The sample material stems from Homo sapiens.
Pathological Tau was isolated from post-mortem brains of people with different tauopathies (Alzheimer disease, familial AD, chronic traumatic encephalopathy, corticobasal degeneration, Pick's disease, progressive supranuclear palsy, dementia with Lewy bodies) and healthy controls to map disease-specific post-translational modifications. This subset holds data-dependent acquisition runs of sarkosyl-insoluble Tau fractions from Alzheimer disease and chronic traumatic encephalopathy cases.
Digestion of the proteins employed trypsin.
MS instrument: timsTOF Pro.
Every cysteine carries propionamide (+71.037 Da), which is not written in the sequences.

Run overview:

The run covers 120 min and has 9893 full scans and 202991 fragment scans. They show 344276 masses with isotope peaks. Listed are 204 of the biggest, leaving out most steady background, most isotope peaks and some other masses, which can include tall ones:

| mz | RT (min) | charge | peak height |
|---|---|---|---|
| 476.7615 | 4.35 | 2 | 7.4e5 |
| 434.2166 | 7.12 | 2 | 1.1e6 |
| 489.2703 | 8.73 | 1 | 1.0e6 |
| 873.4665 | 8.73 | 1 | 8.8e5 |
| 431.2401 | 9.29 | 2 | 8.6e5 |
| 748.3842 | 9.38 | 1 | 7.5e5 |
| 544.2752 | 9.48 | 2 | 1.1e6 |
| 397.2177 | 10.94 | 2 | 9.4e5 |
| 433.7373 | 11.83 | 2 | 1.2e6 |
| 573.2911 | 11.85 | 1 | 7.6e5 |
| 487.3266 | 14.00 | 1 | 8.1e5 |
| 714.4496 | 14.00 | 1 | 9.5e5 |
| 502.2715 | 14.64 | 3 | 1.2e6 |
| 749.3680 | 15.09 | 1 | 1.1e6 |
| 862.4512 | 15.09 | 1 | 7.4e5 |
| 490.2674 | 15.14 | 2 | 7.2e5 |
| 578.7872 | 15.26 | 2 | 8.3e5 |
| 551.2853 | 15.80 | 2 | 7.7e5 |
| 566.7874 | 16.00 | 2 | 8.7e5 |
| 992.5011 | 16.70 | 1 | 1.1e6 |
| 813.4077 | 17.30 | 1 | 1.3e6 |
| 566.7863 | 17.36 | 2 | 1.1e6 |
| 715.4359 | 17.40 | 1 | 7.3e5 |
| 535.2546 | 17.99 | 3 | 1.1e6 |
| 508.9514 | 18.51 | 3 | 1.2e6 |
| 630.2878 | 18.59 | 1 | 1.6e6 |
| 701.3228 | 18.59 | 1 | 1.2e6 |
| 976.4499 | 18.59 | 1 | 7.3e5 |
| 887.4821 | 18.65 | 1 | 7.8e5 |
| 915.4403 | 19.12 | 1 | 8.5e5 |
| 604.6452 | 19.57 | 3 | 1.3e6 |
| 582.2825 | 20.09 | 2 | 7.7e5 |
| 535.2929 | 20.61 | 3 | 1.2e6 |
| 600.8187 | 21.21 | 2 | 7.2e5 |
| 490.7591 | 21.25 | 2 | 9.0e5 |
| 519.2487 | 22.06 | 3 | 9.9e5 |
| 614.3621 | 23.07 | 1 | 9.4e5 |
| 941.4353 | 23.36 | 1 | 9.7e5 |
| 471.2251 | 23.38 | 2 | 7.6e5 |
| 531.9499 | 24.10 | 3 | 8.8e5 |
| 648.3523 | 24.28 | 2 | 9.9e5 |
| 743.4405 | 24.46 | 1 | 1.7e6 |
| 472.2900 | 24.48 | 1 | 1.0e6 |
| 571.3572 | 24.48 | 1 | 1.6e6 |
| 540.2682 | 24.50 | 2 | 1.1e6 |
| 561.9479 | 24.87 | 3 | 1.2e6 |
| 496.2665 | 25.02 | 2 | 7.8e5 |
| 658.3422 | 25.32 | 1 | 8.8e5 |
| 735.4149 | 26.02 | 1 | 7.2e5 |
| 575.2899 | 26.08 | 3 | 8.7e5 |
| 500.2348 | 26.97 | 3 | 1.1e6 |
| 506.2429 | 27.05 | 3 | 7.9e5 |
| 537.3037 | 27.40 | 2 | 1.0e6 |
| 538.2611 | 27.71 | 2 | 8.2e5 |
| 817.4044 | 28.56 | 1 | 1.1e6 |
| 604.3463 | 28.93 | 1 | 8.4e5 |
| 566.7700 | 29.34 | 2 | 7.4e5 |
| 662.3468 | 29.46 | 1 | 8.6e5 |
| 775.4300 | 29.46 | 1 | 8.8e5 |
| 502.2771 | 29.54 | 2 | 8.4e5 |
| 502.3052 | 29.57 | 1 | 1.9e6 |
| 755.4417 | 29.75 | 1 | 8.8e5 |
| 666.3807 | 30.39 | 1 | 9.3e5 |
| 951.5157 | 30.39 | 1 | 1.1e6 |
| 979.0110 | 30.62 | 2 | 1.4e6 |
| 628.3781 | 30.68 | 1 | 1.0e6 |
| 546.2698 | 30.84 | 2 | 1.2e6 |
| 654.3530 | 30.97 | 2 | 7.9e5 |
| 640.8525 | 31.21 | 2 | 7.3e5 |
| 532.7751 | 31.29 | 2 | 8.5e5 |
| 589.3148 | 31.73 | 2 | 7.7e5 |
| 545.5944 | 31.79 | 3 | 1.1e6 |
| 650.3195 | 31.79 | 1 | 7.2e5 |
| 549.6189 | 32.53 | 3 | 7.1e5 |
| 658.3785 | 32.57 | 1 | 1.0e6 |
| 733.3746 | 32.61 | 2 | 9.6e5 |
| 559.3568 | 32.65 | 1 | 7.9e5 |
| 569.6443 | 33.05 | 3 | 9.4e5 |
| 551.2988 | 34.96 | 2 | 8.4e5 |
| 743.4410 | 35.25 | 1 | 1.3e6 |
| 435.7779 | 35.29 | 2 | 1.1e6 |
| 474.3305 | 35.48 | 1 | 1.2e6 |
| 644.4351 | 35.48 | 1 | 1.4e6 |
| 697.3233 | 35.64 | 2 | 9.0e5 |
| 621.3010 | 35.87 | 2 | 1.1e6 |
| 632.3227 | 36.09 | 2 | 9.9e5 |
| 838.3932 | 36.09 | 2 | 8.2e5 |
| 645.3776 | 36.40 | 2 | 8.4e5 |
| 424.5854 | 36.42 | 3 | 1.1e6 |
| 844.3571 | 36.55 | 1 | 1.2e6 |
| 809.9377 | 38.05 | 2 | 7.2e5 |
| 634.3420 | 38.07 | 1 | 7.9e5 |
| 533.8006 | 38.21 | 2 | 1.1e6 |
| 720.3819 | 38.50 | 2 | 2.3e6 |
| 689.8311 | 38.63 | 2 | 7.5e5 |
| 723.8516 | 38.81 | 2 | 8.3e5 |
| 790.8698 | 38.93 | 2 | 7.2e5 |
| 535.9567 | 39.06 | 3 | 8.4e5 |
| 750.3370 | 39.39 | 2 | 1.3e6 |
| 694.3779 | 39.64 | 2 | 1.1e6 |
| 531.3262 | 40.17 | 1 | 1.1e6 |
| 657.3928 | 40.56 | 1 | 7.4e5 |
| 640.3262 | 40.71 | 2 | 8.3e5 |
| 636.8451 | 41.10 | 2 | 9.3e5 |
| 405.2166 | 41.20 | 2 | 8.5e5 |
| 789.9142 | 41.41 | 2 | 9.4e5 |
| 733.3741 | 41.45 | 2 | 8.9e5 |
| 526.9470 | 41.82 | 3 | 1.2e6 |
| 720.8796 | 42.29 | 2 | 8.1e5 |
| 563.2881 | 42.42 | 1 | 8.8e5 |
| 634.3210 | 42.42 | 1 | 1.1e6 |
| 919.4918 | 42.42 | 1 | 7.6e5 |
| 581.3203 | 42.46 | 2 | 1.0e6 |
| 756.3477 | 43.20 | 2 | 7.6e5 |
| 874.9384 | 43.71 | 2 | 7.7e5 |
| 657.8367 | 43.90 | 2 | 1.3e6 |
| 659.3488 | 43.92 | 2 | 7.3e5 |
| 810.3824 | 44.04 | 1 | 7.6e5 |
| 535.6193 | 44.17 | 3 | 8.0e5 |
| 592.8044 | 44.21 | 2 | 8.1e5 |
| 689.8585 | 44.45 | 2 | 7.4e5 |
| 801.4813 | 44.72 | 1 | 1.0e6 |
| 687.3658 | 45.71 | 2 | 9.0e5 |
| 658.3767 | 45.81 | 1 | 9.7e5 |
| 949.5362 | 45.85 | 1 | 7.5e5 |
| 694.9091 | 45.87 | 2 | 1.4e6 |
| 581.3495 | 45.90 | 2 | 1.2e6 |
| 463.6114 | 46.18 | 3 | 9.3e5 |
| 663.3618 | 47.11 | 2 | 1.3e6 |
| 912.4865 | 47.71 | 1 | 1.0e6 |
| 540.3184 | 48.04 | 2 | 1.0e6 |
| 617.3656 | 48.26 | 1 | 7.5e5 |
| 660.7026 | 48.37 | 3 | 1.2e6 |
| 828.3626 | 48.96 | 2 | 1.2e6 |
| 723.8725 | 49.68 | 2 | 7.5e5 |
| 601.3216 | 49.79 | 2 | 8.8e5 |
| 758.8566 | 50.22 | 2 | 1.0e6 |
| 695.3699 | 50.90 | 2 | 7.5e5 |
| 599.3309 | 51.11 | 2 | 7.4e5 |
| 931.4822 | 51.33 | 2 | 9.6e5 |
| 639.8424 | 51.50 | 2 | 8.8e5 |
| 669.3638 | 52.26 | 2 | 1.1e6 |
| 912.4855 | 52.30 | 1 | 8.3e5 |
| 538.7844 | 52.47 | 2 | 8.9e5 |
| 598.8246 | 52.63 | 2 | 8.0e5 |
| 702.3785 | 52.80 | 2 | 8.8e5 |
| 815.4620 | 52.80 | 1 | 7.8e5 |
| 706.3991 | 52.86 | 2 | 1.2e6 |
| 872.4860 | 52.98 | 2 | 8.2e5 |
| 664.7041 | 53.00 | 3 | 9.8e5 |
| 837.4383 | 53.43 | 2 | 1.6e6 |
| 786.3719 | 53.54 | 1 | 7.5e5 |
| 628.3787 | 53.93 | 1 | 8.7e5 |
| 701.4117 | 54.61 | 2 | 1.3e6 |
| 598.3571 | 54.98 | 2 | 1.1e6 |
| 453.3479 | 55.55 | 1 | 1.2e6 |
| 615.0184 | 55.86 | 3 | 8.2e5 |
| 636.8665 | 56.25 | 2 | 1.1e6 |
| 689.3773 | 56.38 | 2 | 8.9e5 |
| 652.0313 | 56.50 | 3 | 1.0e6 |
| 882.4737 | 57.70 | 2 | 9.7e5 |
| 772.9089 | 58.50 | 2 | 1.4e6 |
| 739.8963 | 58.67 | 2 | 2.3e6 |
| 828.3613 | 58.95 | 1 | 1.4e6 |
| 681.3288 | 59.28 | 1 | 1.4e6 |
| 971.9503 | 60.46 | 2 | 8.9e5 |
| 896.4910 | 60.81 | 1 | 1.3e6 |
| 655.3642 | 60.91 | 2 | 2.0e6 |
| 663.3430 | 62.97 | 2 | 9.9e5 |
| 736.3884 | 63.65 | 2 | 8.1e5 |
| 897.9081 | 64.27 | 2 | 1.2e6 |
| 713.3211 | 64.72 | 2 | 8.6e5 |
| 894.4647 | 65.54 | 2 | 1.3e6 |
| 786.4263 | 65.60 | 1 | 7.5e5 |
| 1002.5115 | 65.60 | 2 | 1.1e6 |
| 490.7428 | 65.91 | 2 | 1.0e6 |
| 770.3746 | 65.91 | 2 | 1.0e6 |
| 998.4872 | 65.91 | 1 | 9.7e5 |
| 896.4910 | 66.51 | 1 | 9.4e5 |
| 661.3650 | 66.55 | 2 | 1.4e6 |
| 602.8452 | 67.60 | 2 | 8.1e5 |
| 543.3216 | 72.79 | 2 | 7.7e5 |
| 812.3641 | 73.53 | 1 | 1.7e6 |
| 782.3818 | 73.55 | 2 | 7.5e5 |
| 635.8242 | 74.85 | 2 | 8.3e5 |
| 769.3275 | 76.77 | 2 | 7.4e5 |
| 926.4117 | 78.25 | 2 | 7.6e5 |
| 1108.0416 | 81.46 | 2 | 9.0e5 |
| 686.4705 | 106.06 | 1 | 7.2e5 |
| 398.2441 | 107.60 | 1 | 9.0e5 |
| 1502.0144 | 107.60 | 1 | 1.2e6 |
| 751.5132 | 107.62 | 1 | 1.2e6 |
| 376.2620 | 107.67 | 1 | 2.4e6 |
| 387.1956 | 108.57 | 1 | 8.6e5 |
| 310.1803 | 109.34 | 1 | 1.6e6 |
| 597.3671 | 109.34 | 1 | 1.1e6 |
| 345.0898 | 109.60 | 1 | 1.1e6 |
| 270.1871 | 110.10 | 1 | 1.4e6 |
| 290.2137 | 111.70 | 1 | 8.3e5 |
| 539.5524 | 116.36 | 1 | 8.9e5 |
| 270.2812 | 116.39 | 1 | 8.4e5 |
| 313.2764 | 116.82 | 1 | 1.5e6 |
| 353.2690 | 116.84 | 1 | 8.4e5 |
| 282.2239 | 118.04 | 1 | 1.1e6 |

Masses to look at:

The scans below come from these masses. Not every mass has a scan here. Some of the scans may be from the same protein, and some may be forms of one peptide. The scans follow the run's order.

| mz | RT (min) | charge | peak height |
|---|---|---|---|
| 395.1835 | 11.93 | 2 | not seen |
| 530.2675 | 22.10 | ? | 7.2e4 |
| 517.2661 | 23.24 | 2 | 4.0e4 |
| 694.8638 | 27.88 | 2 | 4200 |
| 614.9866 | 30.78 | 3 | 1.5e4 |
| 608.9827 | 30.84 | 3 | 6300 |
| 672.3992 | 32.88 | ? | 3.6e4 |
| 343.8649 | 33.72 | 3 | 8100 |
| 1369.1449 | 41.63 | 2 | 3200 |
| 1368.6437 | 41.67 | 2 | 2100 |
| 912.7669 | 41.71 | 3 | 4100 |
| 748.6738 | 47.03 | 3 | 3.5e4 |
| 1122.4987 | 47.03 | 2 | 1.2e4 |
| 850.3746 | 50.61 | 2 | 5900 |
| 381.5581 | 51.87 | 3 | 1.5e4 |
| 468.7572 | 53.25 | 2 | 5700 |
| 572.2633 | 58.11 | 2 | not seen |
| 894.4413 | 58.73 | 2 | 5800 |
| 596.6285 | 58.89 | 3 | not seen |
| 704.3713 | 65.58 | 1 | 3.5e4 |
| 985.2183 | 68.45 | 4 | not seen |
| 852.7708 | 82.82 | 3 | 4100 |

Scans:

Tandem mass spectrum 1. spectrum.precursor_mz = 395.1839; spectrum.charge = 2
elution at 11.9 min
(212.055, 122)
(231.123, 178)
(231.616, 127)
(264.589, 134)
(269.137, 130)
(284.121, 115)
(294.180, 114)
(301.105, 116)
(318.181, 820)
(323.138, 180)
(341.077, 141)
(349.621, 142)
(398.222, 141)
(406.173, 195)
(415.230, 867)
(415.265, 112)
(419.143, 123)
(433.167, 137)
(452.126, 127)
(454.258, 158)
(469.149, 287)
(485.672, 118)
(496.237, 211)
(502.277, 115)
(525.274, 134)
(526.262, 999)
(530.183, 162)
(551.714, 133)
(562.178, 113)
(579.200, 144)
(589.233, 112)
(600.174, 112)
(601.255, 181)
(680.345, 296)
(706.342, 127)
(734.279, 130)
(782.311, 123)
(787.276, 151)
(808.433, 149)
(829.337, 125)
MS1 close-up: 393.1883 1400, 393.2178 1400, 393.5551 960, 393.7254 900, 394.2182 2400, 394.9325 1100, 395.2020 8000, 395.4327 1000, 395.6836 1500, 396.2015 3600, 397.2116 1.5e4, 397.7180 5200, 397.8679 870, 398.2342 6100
Putative peptide: QPGTAAMGG
Conf.: tentative, 50%
From: Heme transporter HRG1 (SLC48A1, Q6P1K1), if the peptide is right
Annotation:
406.173 y5
526.262 b6

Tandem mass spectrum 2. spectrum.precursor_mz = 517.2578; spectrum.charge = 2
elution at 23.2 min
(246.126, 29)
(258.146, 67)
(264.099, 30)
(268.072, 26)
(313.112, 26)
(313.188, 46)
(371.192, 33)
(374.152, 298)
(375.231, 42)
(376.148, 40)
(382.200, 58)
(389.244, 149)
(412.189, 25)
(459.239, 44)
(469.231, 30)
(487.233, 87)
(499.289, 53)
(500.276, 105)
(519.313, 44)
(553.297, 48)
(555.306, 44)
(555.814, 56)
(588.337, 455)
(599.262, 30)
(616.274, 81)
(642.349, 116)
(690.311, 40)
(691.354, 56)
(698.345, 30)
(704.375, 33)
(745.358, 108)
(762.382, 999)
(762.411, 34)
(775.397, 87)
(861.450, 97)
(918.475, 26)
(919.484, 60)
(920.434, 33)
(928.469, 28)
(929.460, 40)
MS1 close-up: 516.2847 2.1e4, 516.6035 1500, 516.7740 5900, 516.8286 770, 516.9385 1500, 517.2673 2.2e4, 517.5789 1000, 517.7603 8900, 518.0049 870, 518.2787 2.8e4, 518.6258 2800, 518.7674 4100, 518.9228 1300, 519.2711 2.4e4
Putative peptide: DGVCAQIEK
Conf.: firm, 99%
From: CaM kinase-like vesicle-associated protein (CAMKV, Q8NCB2)
Annotation:
258.146 y2-18
313.188 internal AQI
371.192 internal QIE
374.152 internal CAQ
389.244 y3
487.233 internal CAQI
499.289 y4-18
500.276 y4-17
588.337 y5
745.358 y6-17
762.382 y6
861.450 y7
918.475 y8

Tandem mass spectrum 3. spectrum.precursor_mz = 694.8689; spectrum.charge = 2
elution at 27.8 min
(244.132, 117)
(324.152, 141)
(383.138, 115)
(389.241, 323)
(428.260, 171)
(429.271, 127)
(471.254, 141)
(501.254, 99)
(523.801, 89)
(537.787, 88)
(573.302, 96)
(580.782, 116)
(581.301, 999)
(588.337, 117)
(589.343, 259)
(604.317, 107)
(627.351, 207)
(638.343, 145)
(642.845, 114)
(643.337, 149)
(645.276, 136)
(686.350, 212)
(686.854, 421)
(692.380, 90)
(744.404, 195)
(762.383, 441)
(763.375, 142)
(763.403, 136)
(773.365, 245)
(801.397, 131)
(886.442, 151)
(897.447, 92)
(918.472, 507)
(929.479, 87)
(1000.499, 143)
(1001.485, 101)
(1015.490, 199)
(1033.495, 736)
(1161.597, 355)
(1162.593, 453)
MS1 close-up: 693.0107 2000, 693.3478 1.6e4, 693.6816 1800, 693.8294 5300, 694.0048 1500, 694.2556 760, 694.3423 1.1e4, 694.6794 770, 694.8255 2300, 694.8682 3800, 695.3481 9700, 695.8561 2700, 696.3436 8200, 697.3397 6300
Compared with scan 2, this peptide measures about 355.22 Da heavier. The peaks in common include scan 2's y3, y5, y6 and y8.
Putative peptide: NIKDGVCAQIEK
Conf.: firm, 99%
From: CaM kinase-like vesicle-associated protein (CAMKV, Q8NCB2)
Annotation:
389.241 y3
471.254 b4
581.301 y10^2
588.337 y5
627.351 b6
686.350 precursor-17^2
762.383 y6
801.397 b7
918.472 y8
1000.499 b9
1015.490 y9-18
1033.495 y9
1161.597 y10
1162.593 y10 isotope

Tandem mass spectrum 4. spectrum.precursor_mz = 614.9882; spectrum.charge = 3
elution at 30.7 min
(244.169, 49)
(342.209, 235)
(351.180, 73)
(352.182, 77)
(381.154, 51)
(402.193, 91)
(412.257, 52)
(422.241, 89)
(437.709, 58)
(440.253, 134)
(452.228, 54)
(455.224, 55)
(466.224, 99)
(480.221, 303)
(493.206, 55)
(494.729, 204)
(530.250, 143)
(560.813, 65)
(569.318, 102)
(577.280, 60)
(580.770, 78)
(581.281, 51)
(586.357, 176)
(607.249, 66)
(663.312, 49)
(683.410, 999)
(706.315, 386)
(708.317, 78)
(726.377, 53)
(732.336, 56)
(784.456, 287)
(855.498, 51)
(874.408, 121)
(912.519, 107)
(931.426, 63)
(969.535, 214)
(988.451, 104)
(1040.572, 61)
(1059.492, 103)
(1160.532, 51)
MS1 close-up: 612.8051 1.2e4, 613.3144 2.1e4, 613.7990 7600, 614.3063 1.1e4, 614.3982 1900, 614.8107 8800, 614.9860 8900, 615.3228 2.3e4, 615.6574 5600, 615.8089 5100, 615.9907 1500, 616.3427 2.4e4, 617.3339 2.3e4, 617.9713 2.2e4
Putative peptide: VNHEPEPAGGATPGATLPK
Conf.: firm, 99%
From: Myc box-dependent-interacting protein 1 (BIN1, O00499)
Annotation:
244.169 y2
342.209 y7^2
351.180 b3
381.154 internal NHE
402.193 b7^2
437.709 b8^2
440.253 internal PGATL
452.228 a4
455.224 internal PAGGAT
466.224 b9^2
480.221 b4
493.206 internal HEPE
494.729 b10^2
530.250 b11^2
560.813 y13-17^2
569.318 y13^2
577.280 b5
580.770 b12^2
586.357 y6
683.410 y7
706.315 b6
784.456 y8
855.498 y9
874.408 b8
912.519 y10
931.426 b9
969.535 y11
988.451 b10
1040.572 y12
1059.492 b11
1160.532 b12

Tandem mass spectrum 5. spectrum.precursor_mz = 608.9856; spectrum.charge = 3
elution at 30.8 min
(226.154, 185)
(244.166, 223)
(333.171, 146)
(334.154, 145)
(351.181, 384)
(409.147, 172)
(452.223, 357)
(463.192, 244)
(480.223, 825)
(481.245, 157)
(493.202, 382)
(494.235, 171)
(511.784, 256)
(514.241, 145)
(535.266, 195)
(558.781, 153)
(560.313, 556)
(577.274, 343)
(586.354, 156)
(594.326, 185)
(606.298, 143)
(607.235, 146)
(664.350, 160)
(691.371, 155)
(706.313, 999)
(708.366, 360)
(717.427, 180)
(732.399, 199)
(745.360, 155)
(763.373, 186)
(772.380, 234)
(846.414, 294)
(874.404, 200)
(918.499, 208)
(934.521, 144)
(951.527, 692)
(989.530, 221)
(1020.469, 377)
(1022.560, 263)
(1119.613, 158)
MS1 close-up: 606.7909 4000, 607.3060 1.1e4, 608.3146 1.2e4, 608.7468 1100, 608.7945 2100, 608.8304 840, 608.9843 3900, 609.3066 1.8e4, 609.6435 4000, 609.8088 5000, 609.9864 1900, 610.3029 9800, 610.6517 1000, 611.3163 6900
Putative peptide: VNHEPEPAGGAT[Dehydrated]PGATLPK
Conf.: speculative, 35%
From: Myc box-dependent-interacting protein 1 (BIN1, O00499), if the peptide is right
Annotation:
226.154 y2-18
244.166 y2
333.171 b3-18
334.154 b3-17
351.181 b3
452.223 a4
463.192 b4-17
480.223 b4
493.202 internal HEPE
511.784 y12^2
560.313 y13^2
577.274 b5
586.354 y6
664.350 y15-18^2
706.313 b6
846.414 a8
874.404 b8
951.527 y11
1022.560 y12
1119.613 y13

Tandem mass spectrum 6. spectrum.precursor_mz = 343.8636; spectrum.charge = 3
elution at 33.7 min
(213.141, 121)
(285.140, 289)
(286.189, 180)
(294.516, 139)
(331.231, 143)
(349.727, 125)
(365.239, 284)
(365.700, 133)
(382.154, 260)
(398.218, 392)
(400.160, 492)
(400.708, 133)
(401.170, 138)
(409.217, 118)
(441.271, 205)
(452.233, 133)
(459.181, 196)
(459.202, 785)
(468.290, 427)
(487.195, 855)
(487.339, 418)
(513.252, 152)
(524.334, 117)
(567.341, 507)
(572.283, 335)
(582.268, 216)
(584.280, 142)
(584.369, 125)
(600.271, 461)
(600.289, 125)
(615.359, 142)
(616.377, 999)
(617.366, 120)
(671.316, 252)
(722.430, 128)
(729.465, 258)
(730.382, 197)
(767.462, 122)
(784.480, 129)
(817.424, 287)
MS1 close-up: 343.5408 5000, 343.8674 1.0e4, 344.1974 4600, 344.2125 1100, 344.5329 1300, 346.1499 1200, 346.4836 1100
Putative peptide: VISDFHLAK
Conf.: good, 90%
From: CaM kinase-like vesicle-associated protein (CAMKV, Q8NCB2)
Annotation:
331.231 y3
365.700 y6^2
400.708 y7-17^2
409.217 y7^2
468.290 y4
615.359 y5
730.382 y6
817.424 y7

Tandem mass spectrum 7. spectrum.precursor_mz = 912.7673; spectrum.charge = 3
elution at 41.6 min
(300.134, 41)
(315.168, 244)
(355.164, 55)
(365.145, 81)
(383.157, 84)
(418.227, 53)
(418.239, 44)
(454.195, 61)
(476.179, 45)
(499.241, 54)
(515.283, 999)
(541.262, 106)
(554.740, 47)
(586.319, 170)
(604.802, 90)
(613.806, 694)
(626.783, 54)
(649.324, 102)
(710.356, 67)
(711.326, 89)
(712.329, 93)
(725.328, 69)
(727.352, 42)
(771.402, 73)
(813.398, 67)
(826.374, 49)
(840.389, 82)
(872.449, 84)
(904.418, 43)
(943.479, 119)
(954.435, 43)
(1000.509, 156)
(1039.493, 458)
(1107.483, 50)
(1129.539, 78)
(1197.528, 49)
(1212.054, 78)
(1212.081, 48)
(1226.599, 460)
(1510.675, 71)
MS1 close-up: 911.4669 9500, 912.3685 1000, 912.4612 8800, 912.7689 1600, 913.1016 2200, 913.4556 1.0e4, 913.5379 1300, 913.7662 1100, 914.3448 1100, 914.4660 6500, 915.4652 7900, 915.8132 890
Putative peptide: AAATPEPAMAQPDSTAPEGATGQAPPSSK
Conf.: firm, 99%
From: CaM kinase-like vesicle-associated protein (CAMKV, Q8NCB2)
Annotation:
315.168 b4
355.164 internal APEG
418.227 y4
515.283 y5
541.262 b6
586.319 y6
604.802 y13-18^2
613.806 y13^2
649.324 y14^2
771.402 y8
840.389 b9
872.449 y9
904.418 y19-18^2
943.479 y10
1000.509 y11
1039.493 b11
1129.539 y12
1226.599 y13
1510.675 b16

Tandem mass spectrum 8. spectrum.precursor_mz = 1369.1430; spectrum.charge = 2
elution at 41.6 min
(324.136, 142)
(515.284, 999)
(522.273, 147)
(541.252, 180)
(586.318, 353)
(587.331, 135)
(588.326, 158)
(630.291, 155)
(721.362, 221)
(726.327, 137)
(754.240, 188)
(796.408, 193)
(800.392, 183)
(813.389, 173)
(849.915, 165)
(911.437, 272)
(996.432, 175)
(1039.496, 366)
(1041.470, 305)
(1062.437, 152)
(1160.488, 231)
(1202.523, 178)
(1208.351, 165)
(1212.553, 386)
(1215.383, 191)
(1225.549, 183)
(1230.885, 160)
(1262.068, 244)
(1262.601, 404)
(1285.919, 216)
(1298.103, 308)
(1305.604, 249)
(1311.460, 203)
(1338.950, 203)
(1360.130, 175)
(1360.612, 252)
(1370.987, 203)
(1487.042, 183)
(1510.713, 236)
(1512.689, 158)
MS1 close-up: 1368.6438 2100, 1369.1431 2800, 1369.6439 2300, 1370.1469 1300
Putative peptide: AAATPEPAMAQPDSTAPEGATGQ[Deamidated]APPSSK
Conf.: speculative, 30%
Other contenders: AAATPEPAMAQPDSTAPEGATGQAPPSSK as its M+1 isotope (speculative, 30%)
The extra dalton could be deamidation or an isotope peak.
From: CaM kinase-like vesicle-associated protein (CAMKV, Q8NCB2), if the peptide is right
Annotation (best match):
515.284 y5
541.252 b6
586.318 y6
849.915 y18^2
911.437 b10
1039.496 b11
1041.470 y22-18^2
1262.601 y26^2
1298.103 y27^2
1360.130 precursor-18^2
1360.612 precursor-17^2
1510.713 b16

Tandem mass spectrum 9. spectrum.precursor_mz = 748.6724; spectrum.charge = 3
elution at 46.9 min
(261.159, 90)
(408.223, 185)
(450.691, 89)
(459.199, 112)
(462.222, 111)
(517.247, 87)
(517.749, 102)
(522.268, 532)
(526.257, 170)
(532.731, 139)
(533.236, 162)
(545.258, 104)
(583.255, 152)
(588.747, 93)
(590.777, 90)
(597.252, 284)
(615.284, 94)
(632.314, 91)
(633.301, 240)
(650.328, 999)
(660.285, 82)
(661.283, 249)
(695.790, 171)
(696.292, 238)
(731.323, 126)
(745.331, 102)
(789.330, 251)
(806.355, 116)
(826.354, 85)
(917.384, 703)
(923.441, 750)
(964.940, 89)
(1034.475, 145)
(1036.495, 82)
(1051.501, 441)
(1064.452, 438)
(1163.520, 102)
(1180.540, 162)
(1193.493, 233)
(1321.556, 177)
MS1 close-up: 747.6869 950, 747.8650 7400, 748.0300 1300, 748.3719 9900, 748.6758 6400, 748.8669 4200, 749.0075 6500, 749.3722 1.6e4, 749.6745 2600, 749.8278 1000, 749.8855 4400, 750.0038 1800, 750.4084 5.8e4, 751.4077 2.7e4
Putative peptide: ADETKDEQFEQCVQNFNK
Conf.: firm, 99%
From: Myc box-dependent-interacting protein 1 (BIN1, O00499)
Annotation:
261.159 y2
408.223 y3
450.691 b8-17^2
459.199 b8^2
462.222 y7^2
517.749 y8-17^2
522.268 y4
526.257 y8^2
532.731 b9^2
533.236 internal QFEQ
545.258 b5
588.747 b10-17^2
590.777 y9^2
597.252 b10^2
633.301 y5-17
650.328 y5
660.285 b6
661.283 b11^2
789.330 b7
917.384 b8
923.441 y7
964.940 y15^2
1034.475 y8-17
1051.501 y8
1064.452 b9
1163.520 y9-17
1180.540 y9
1193.493 b10
1321.556 b11

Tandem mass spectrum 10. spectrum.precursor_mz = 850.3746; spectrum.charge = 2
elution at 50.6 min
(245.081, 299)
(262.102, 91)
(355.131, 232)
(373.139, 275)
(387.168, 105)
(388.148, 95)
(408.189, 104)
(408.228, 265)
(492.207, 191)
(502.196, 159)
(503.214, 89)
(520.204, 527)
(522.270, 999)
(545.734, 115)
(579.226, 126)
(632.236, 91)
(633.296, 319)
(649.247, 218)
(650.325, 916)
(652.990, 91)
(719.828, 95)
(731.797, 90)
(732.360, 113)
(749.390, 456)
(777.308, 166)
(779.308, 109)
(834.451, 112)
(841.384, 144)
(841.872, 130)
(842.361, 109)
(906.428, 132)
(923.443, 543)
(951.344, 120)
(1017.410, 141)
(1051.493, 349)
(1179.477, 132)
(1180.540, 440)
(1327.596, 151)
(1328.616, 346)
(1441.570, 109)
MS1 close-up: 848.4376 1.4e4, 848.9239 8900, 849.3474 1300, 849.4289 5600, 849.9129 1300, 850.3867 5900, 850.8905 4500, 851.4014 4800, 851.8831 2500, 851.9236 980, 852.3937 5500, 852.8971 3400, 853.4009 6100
Against scan 9, the neutral mass is about 544.26 Da lighter. Shared peaks include that scan's y3, y4, y5, y7, y8 and y9. Moved by the same mass: scan 9's b9 to 520.204 (b4 here), b10 to 649.247 (b5 here), b11 to 777.308 (b6 here).
Putative peptide: DEQFEQCVQNFNK
Conf.: firm, 99%
From: Myc box-dependent-interacting protein 1 (BIN1, O00499)
Annotation:
245.081 b2
355.131 b3-18
373.139 b3
408.228 y3
492.207 a4
502.196 b4-18
520.204 b4
522.270 y4
579.226 internal FEQC
633.296 y5-17
649.247 b5
650.325 y5
719.828 y11-17^2
732.360 y6-17
749.390 y6
777.308 b6
841.384 precursor-18^2
841.872 precursor-17^2
906.428 y7-17
923.443 y7
951.344 b7
1051.493 y8
1180.540 y9
1327.596 y10

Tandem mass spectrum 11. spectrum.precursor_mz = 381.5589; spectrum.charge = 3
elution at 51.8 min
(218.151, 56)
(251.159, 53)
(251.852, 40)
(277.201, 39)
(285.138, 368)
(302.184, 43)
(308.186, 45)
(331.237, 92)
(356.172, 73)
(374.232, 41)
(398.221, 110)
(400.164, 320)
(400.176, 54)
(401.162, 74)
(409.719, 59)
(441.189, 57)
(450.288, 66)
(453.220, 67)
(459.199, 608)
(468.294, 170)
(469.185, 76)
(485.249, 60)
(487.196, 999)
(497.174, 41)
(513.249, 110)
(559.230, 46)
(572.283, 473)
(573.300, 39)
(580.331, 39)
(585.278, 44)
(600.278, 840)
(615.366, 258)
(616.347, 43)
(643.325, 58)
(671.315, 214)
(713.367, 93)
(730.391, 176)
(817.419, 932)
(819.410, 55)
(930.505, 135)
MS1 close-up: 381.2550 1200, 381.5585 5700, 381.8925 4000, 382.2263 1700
Relative to scan 6, this peptide measures about 113.09 Da heavier. Recurring here: that scan's y3, y4, y5, y6 and y7.
Putative peptide: IVISDFHLAK
Conf.: firm, 99%
From: CaM kinase-like vesicle-associated protein (CAMKV, Q8NCB2)
Annotation:
218.151 y2
308.186 y5^2
331.237 y3
398.221 internal FHL
400.164 internal DFH
450.288 y4-18
468.294 y4
487.196 internal SDFH
513.249 internal DFHL
615.366 y5
713.367 y6-17
730.391 y6
817.419 y7
930.505 y8

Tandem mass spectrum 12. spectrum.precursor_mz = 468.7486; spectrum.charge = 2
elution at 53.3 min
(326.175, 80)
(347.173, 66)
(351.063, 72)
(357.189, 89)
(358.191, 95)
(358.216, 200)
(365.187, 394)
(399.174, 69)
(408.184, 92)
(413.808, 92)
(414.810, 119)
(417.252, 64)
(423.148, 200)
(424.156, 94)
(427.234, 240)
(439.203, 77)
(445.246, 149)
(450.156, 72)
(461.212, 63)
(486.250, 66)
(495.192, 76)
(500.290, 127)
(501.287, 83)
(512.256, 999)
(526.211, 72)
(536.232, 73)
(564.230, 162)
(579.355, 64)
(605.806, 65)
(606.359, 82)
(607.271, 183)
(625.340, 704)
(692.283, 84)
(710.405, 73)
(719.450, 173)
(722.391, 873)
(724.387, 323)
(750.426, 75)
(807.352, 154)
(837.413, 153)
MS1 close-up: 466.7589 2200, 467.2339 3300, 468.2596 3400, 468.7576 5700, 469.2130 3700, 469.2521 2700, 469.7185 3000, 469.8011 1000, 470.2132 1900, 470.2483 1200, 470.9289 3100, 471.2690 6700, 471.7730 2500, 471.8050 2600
Putative peptide: VDPLFSMK
Conf.: firm, 99%
From: Glucosamine-6-phosphate deaminase 2 (GNPDA2, Q8TDQ7)
Annotation:
347.173 y3-18
358.216 internal PLF
365.187 y3
445.246 internal PLFS
512.256 y4
625.340 y5
722.391 y6
837.413 y7

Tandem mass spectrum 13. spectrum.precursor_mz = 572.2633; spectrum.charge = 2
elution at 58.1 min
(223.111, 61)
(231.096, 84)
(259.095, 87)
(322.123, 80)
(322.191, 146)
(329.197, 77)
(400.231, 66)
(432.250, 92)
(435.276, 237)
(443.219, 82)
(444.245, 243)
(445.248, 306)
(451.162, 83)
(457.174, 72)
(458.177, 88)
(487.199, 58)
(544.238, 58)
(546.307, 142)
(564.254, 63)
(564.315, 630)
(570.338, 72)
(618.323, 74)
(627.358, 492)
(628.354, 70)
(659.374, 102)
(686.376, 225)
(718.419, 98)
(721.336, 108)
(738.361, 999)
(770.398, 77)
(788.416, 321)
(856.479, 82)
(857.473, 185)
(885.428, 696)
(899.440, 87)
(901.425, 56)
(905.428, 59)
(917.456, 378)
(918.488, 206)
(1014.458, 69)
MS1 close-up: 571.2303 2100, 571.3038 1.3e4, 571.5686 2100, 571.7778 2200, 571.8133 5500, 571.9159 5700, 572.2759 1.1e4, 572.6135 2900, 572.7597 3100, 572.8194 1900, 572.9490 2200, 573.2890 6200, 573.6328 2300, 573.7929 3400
Putative peptide: EEFCEIFR
Conf.: firm, 99%
From: CaM kinase-like vesicle-associated protein (CAMKV, Q8NCB2)
Annotation:
231.096 a2
259.095 b2
322.123 internal FC
322.191 y2
435.276 y3
443.219 y6^2
451.162 internal EFC
546.307 y4-18
564.254 internal FCEI
564.315 y4
721.336 y5-17
738.361 y5
885.428 y6
1014.458 y7

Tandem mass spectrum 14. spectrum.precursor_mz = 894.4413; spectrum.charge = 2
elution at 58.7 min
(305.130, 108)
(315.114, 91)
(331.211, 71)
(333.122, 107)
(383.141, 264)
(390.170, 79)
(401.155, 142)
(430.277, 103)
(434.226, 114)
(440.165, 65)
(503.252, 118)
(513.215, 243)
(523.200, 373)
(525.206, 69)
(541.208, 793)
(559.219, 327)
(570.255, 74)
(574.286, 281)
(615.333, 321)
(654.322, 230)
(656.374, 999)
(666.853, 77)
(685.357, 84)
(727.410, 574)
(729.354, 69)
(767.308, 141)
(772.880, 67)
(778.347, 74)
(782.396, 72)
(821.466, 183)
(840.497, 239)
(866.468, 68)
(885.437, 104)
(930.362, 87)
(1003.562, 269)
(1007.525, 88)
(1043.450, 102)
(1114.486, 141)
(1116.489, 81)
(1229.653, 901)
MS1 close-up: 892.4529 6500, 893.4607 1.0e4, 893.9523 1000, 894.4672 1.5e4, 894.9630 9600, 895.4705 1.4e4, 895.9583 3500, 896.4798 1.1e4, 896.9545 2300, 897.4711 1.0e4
Putative peptide: EPCGTPEYLAPEVVGR
Conf.: firm, 99%
From: CaM kinase-like vesicle-associated protein (CAMKV, Q8NCB2)
Annotation:
315.114 internal CGT-18
331.211 y3
333.122 internal CGT
383.141 b3-18
390.170 internal PEY
401.155 b3
430.277 y4
440.165 b4-18
503.252 internal PEYL
541.208 b5-18
559.219 b5
574.286 internal PEYLA
615.333 y11^2
656.374 y6
685.357 y13-18^2
727.410 y7
767.308 b7-18
772.880 y14-17^2
840.497 y8
885.437 precursor-18^2
930.362 b8-18
1003.562 y9
1043.450 b9-18
1114.486 b10-18
1229.653 y11

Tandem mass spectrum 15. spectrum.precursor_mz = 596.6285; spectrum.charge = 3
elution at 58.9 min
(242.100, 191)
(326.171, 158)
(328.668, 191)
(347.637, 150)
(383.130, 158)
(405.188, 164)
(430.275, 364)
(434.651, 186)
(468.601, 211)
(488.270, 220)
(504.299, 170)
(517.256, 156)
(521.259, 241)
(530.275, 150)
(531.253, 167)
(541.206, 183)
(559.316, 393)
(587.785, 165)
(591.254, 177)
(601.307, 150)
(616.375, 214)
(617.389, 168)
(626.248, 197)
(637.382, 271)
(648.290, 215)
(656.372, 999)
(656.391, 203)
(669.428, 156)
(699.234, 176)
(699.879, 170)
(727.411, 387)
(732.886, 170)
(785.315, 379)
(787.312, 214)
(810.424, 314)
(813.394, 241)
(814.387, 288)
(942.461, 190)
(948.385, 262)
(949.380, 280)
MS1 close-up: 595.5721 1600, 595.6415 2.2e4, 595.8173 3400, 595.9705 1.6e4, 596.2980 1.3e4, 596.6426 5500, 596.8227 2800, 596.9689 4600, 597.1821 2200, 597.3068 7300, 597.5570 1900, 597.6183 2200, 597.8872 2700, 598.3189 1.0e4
The same neutral mass as scan 14, in a different charge state and at about the same time. Shared peaks include that scan's y4, y6 and y7.
Putative peptide: EPCGTPEYLAPEVVGR
Conf.: good, 90%
From: CaM kinase-like vesicle-associated protein (CAMKV, Q8NCB2)
Annotation:
326.171 internal PEV
430.275 y4
521.259 y14^3
541.206 b5-18
559.316 y5
656.372 y6
727.411 y7
785.315 b7
948.385 b8
949.380 b8 isotope

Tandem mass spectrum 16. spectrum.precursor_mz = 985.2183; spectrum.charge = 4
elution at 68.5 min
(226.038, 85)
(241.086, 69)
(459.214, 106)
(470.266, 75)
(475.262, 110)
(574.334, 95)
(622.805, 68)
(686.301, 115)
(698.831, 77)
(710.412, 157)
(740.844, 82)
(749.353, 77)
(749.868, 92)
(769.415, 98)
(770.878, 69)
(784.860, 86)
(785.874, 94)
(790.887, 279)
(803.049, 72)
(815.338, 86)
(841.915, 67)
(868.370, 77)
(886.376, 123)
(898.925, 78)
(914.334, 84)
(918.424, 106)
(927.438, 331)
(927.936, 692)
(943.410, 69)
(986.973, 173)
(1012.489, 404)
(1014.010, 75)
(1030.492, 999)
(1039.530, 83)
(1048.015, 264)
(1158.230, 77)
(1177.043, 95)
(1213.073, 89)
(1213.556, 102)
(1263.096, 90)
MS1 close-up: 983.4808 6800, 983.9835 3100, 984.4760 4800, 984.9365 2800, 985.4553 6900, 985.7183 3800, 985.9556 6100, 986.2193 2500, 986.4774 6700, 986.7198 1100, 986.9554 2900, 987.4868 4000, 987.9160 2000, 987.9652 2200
Putative peptide: no peptide assigned

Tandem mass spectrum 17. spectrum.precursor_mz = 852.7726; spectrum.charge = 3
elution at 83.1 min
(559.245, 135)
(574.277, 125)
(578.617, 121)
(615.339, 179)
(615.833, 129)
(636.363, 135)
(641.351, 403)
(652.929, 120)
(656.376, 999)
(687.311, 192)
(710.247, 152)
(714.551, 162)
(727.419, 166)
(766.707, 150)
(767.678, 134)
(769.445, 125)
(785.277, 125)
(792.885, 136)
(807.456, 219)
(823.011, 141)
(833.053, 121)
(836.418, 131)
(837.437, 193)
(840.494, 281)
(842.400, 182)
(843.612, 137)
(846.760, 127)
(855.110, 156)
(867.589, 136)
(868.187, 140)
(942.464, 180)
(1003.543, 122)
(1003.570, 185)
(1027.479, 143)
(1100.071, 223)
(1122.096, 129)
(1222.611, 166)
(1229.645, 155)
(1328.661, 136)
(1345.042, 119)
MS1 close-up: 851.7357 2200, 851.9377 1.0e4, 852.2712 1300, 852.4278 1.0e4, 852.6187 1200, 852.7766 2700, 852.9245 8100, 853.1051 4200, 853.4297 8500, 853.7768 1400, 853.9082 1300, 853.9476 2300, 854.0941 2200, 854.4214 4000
Compared with scan 14, the neutral mass is about 768.43 Da heavier. Recurring here: scan 14's y6, y7, y8, y9, y11 and y11^2.
Putative peptide: LEN[Deamidated]GLIKEPCGTPEYLAPEVVGR
Conf.: fair, 80%
From: CaM kinase-like vesicle-associated protein (CAMKV, Q8NCB2), if the peptide is right
Annotation:
615.339 y11^2
641.351 b6
656.376 y6
727.419 y7
769.445 b7
840.494 y8
846.760 precursor-18^3
942.464 b17-17^2
1003.570 y9
1100.071 y20^2
1229.645 y11

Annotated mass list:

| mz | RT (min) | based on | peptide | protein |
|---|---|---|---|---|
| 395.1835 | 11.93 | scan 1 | QPGTAAMGG (uncertain) | SLC48A1, if the peptide is right |
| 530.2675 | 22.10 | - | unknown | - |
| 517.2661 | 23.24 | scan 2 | DGVCAQIEK | CAMKV |
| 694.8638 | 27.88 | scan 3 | NIKDGVCAQIEK | CAMKV |
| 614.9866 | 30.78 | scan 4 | VNHEPEPAGGATPGATLPK | BIN1 |
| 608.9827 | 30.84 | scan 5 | VNHEPEPAGGAT[Dehydrated]PGATLPK (only a guess) | BIN1, if the peptide is right |
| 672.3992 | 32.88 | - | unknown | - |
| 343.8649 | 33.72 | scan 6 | VISDFHLAK | CAMKV |
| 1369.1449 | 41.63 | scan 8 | AAATPEPAMAQPDSTAPEGATGQ[Deamidated]APPSSK (only a guess) | CAMKV, if the peptide is right |
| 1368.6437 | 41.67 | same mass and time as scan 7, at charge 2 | AAATPEPAMAQPDSTAPEGATGQAPPSSK | CAMKV |
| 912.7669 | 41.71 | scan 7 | AAATPEPAMAQPDSTAPEGATGQAPPSSK | CAMKV |
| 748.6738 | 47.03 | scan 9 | ADETKDEQFEQCVQNFNK | BIN1 |
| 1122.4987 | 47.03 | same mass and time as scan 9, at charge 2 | ADETKDEQFEQCVQNFNK | BIN1 |
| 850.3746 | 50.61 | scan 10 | DEQFEQCVQNFNK | BIN1 |
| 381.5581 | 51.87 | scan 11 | IVISDFHLAK | CAMKV |
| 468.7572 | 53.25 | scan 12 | VDPLFSMK | GNPDA2 |
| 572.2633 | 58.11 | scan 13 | EEFCEIFR | CAMKV |
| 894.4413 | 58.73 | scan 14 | EPCGTPEYLAPEVVGR | CAMKV |
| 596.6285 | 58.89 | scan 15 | EPCGTPEYLAPEVVGR | CAMKV |
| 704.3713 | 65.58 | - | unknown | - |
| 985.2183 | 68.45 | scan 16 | unknown | - |
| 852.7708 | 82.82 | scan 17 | LEN[Deamidated]GLIKEPCGTPEYLAPEVVGR (uncertain) | CAMKV, if the peptide is right |

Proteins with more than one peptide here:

- Scans 2, 3, 6, 7, 11, 13, 14 and 15: 7 peptides of CaM kinase-like vesicle-associated protein (CAMKV, Q8NCB2). These scans cover residues 33-40, 162-171, 179-194, 295-306 and 456-484 of its 501 residues. Scans 8 and 17 may belong here too.
- Scans 4, 9 and 10: 3 peptides of Myc box-dependent-interacting protein 1 (BIN1, O00499). These scans cover residues 36-53 and 312-330 of its 593 residues. Scan 5 may belong here too.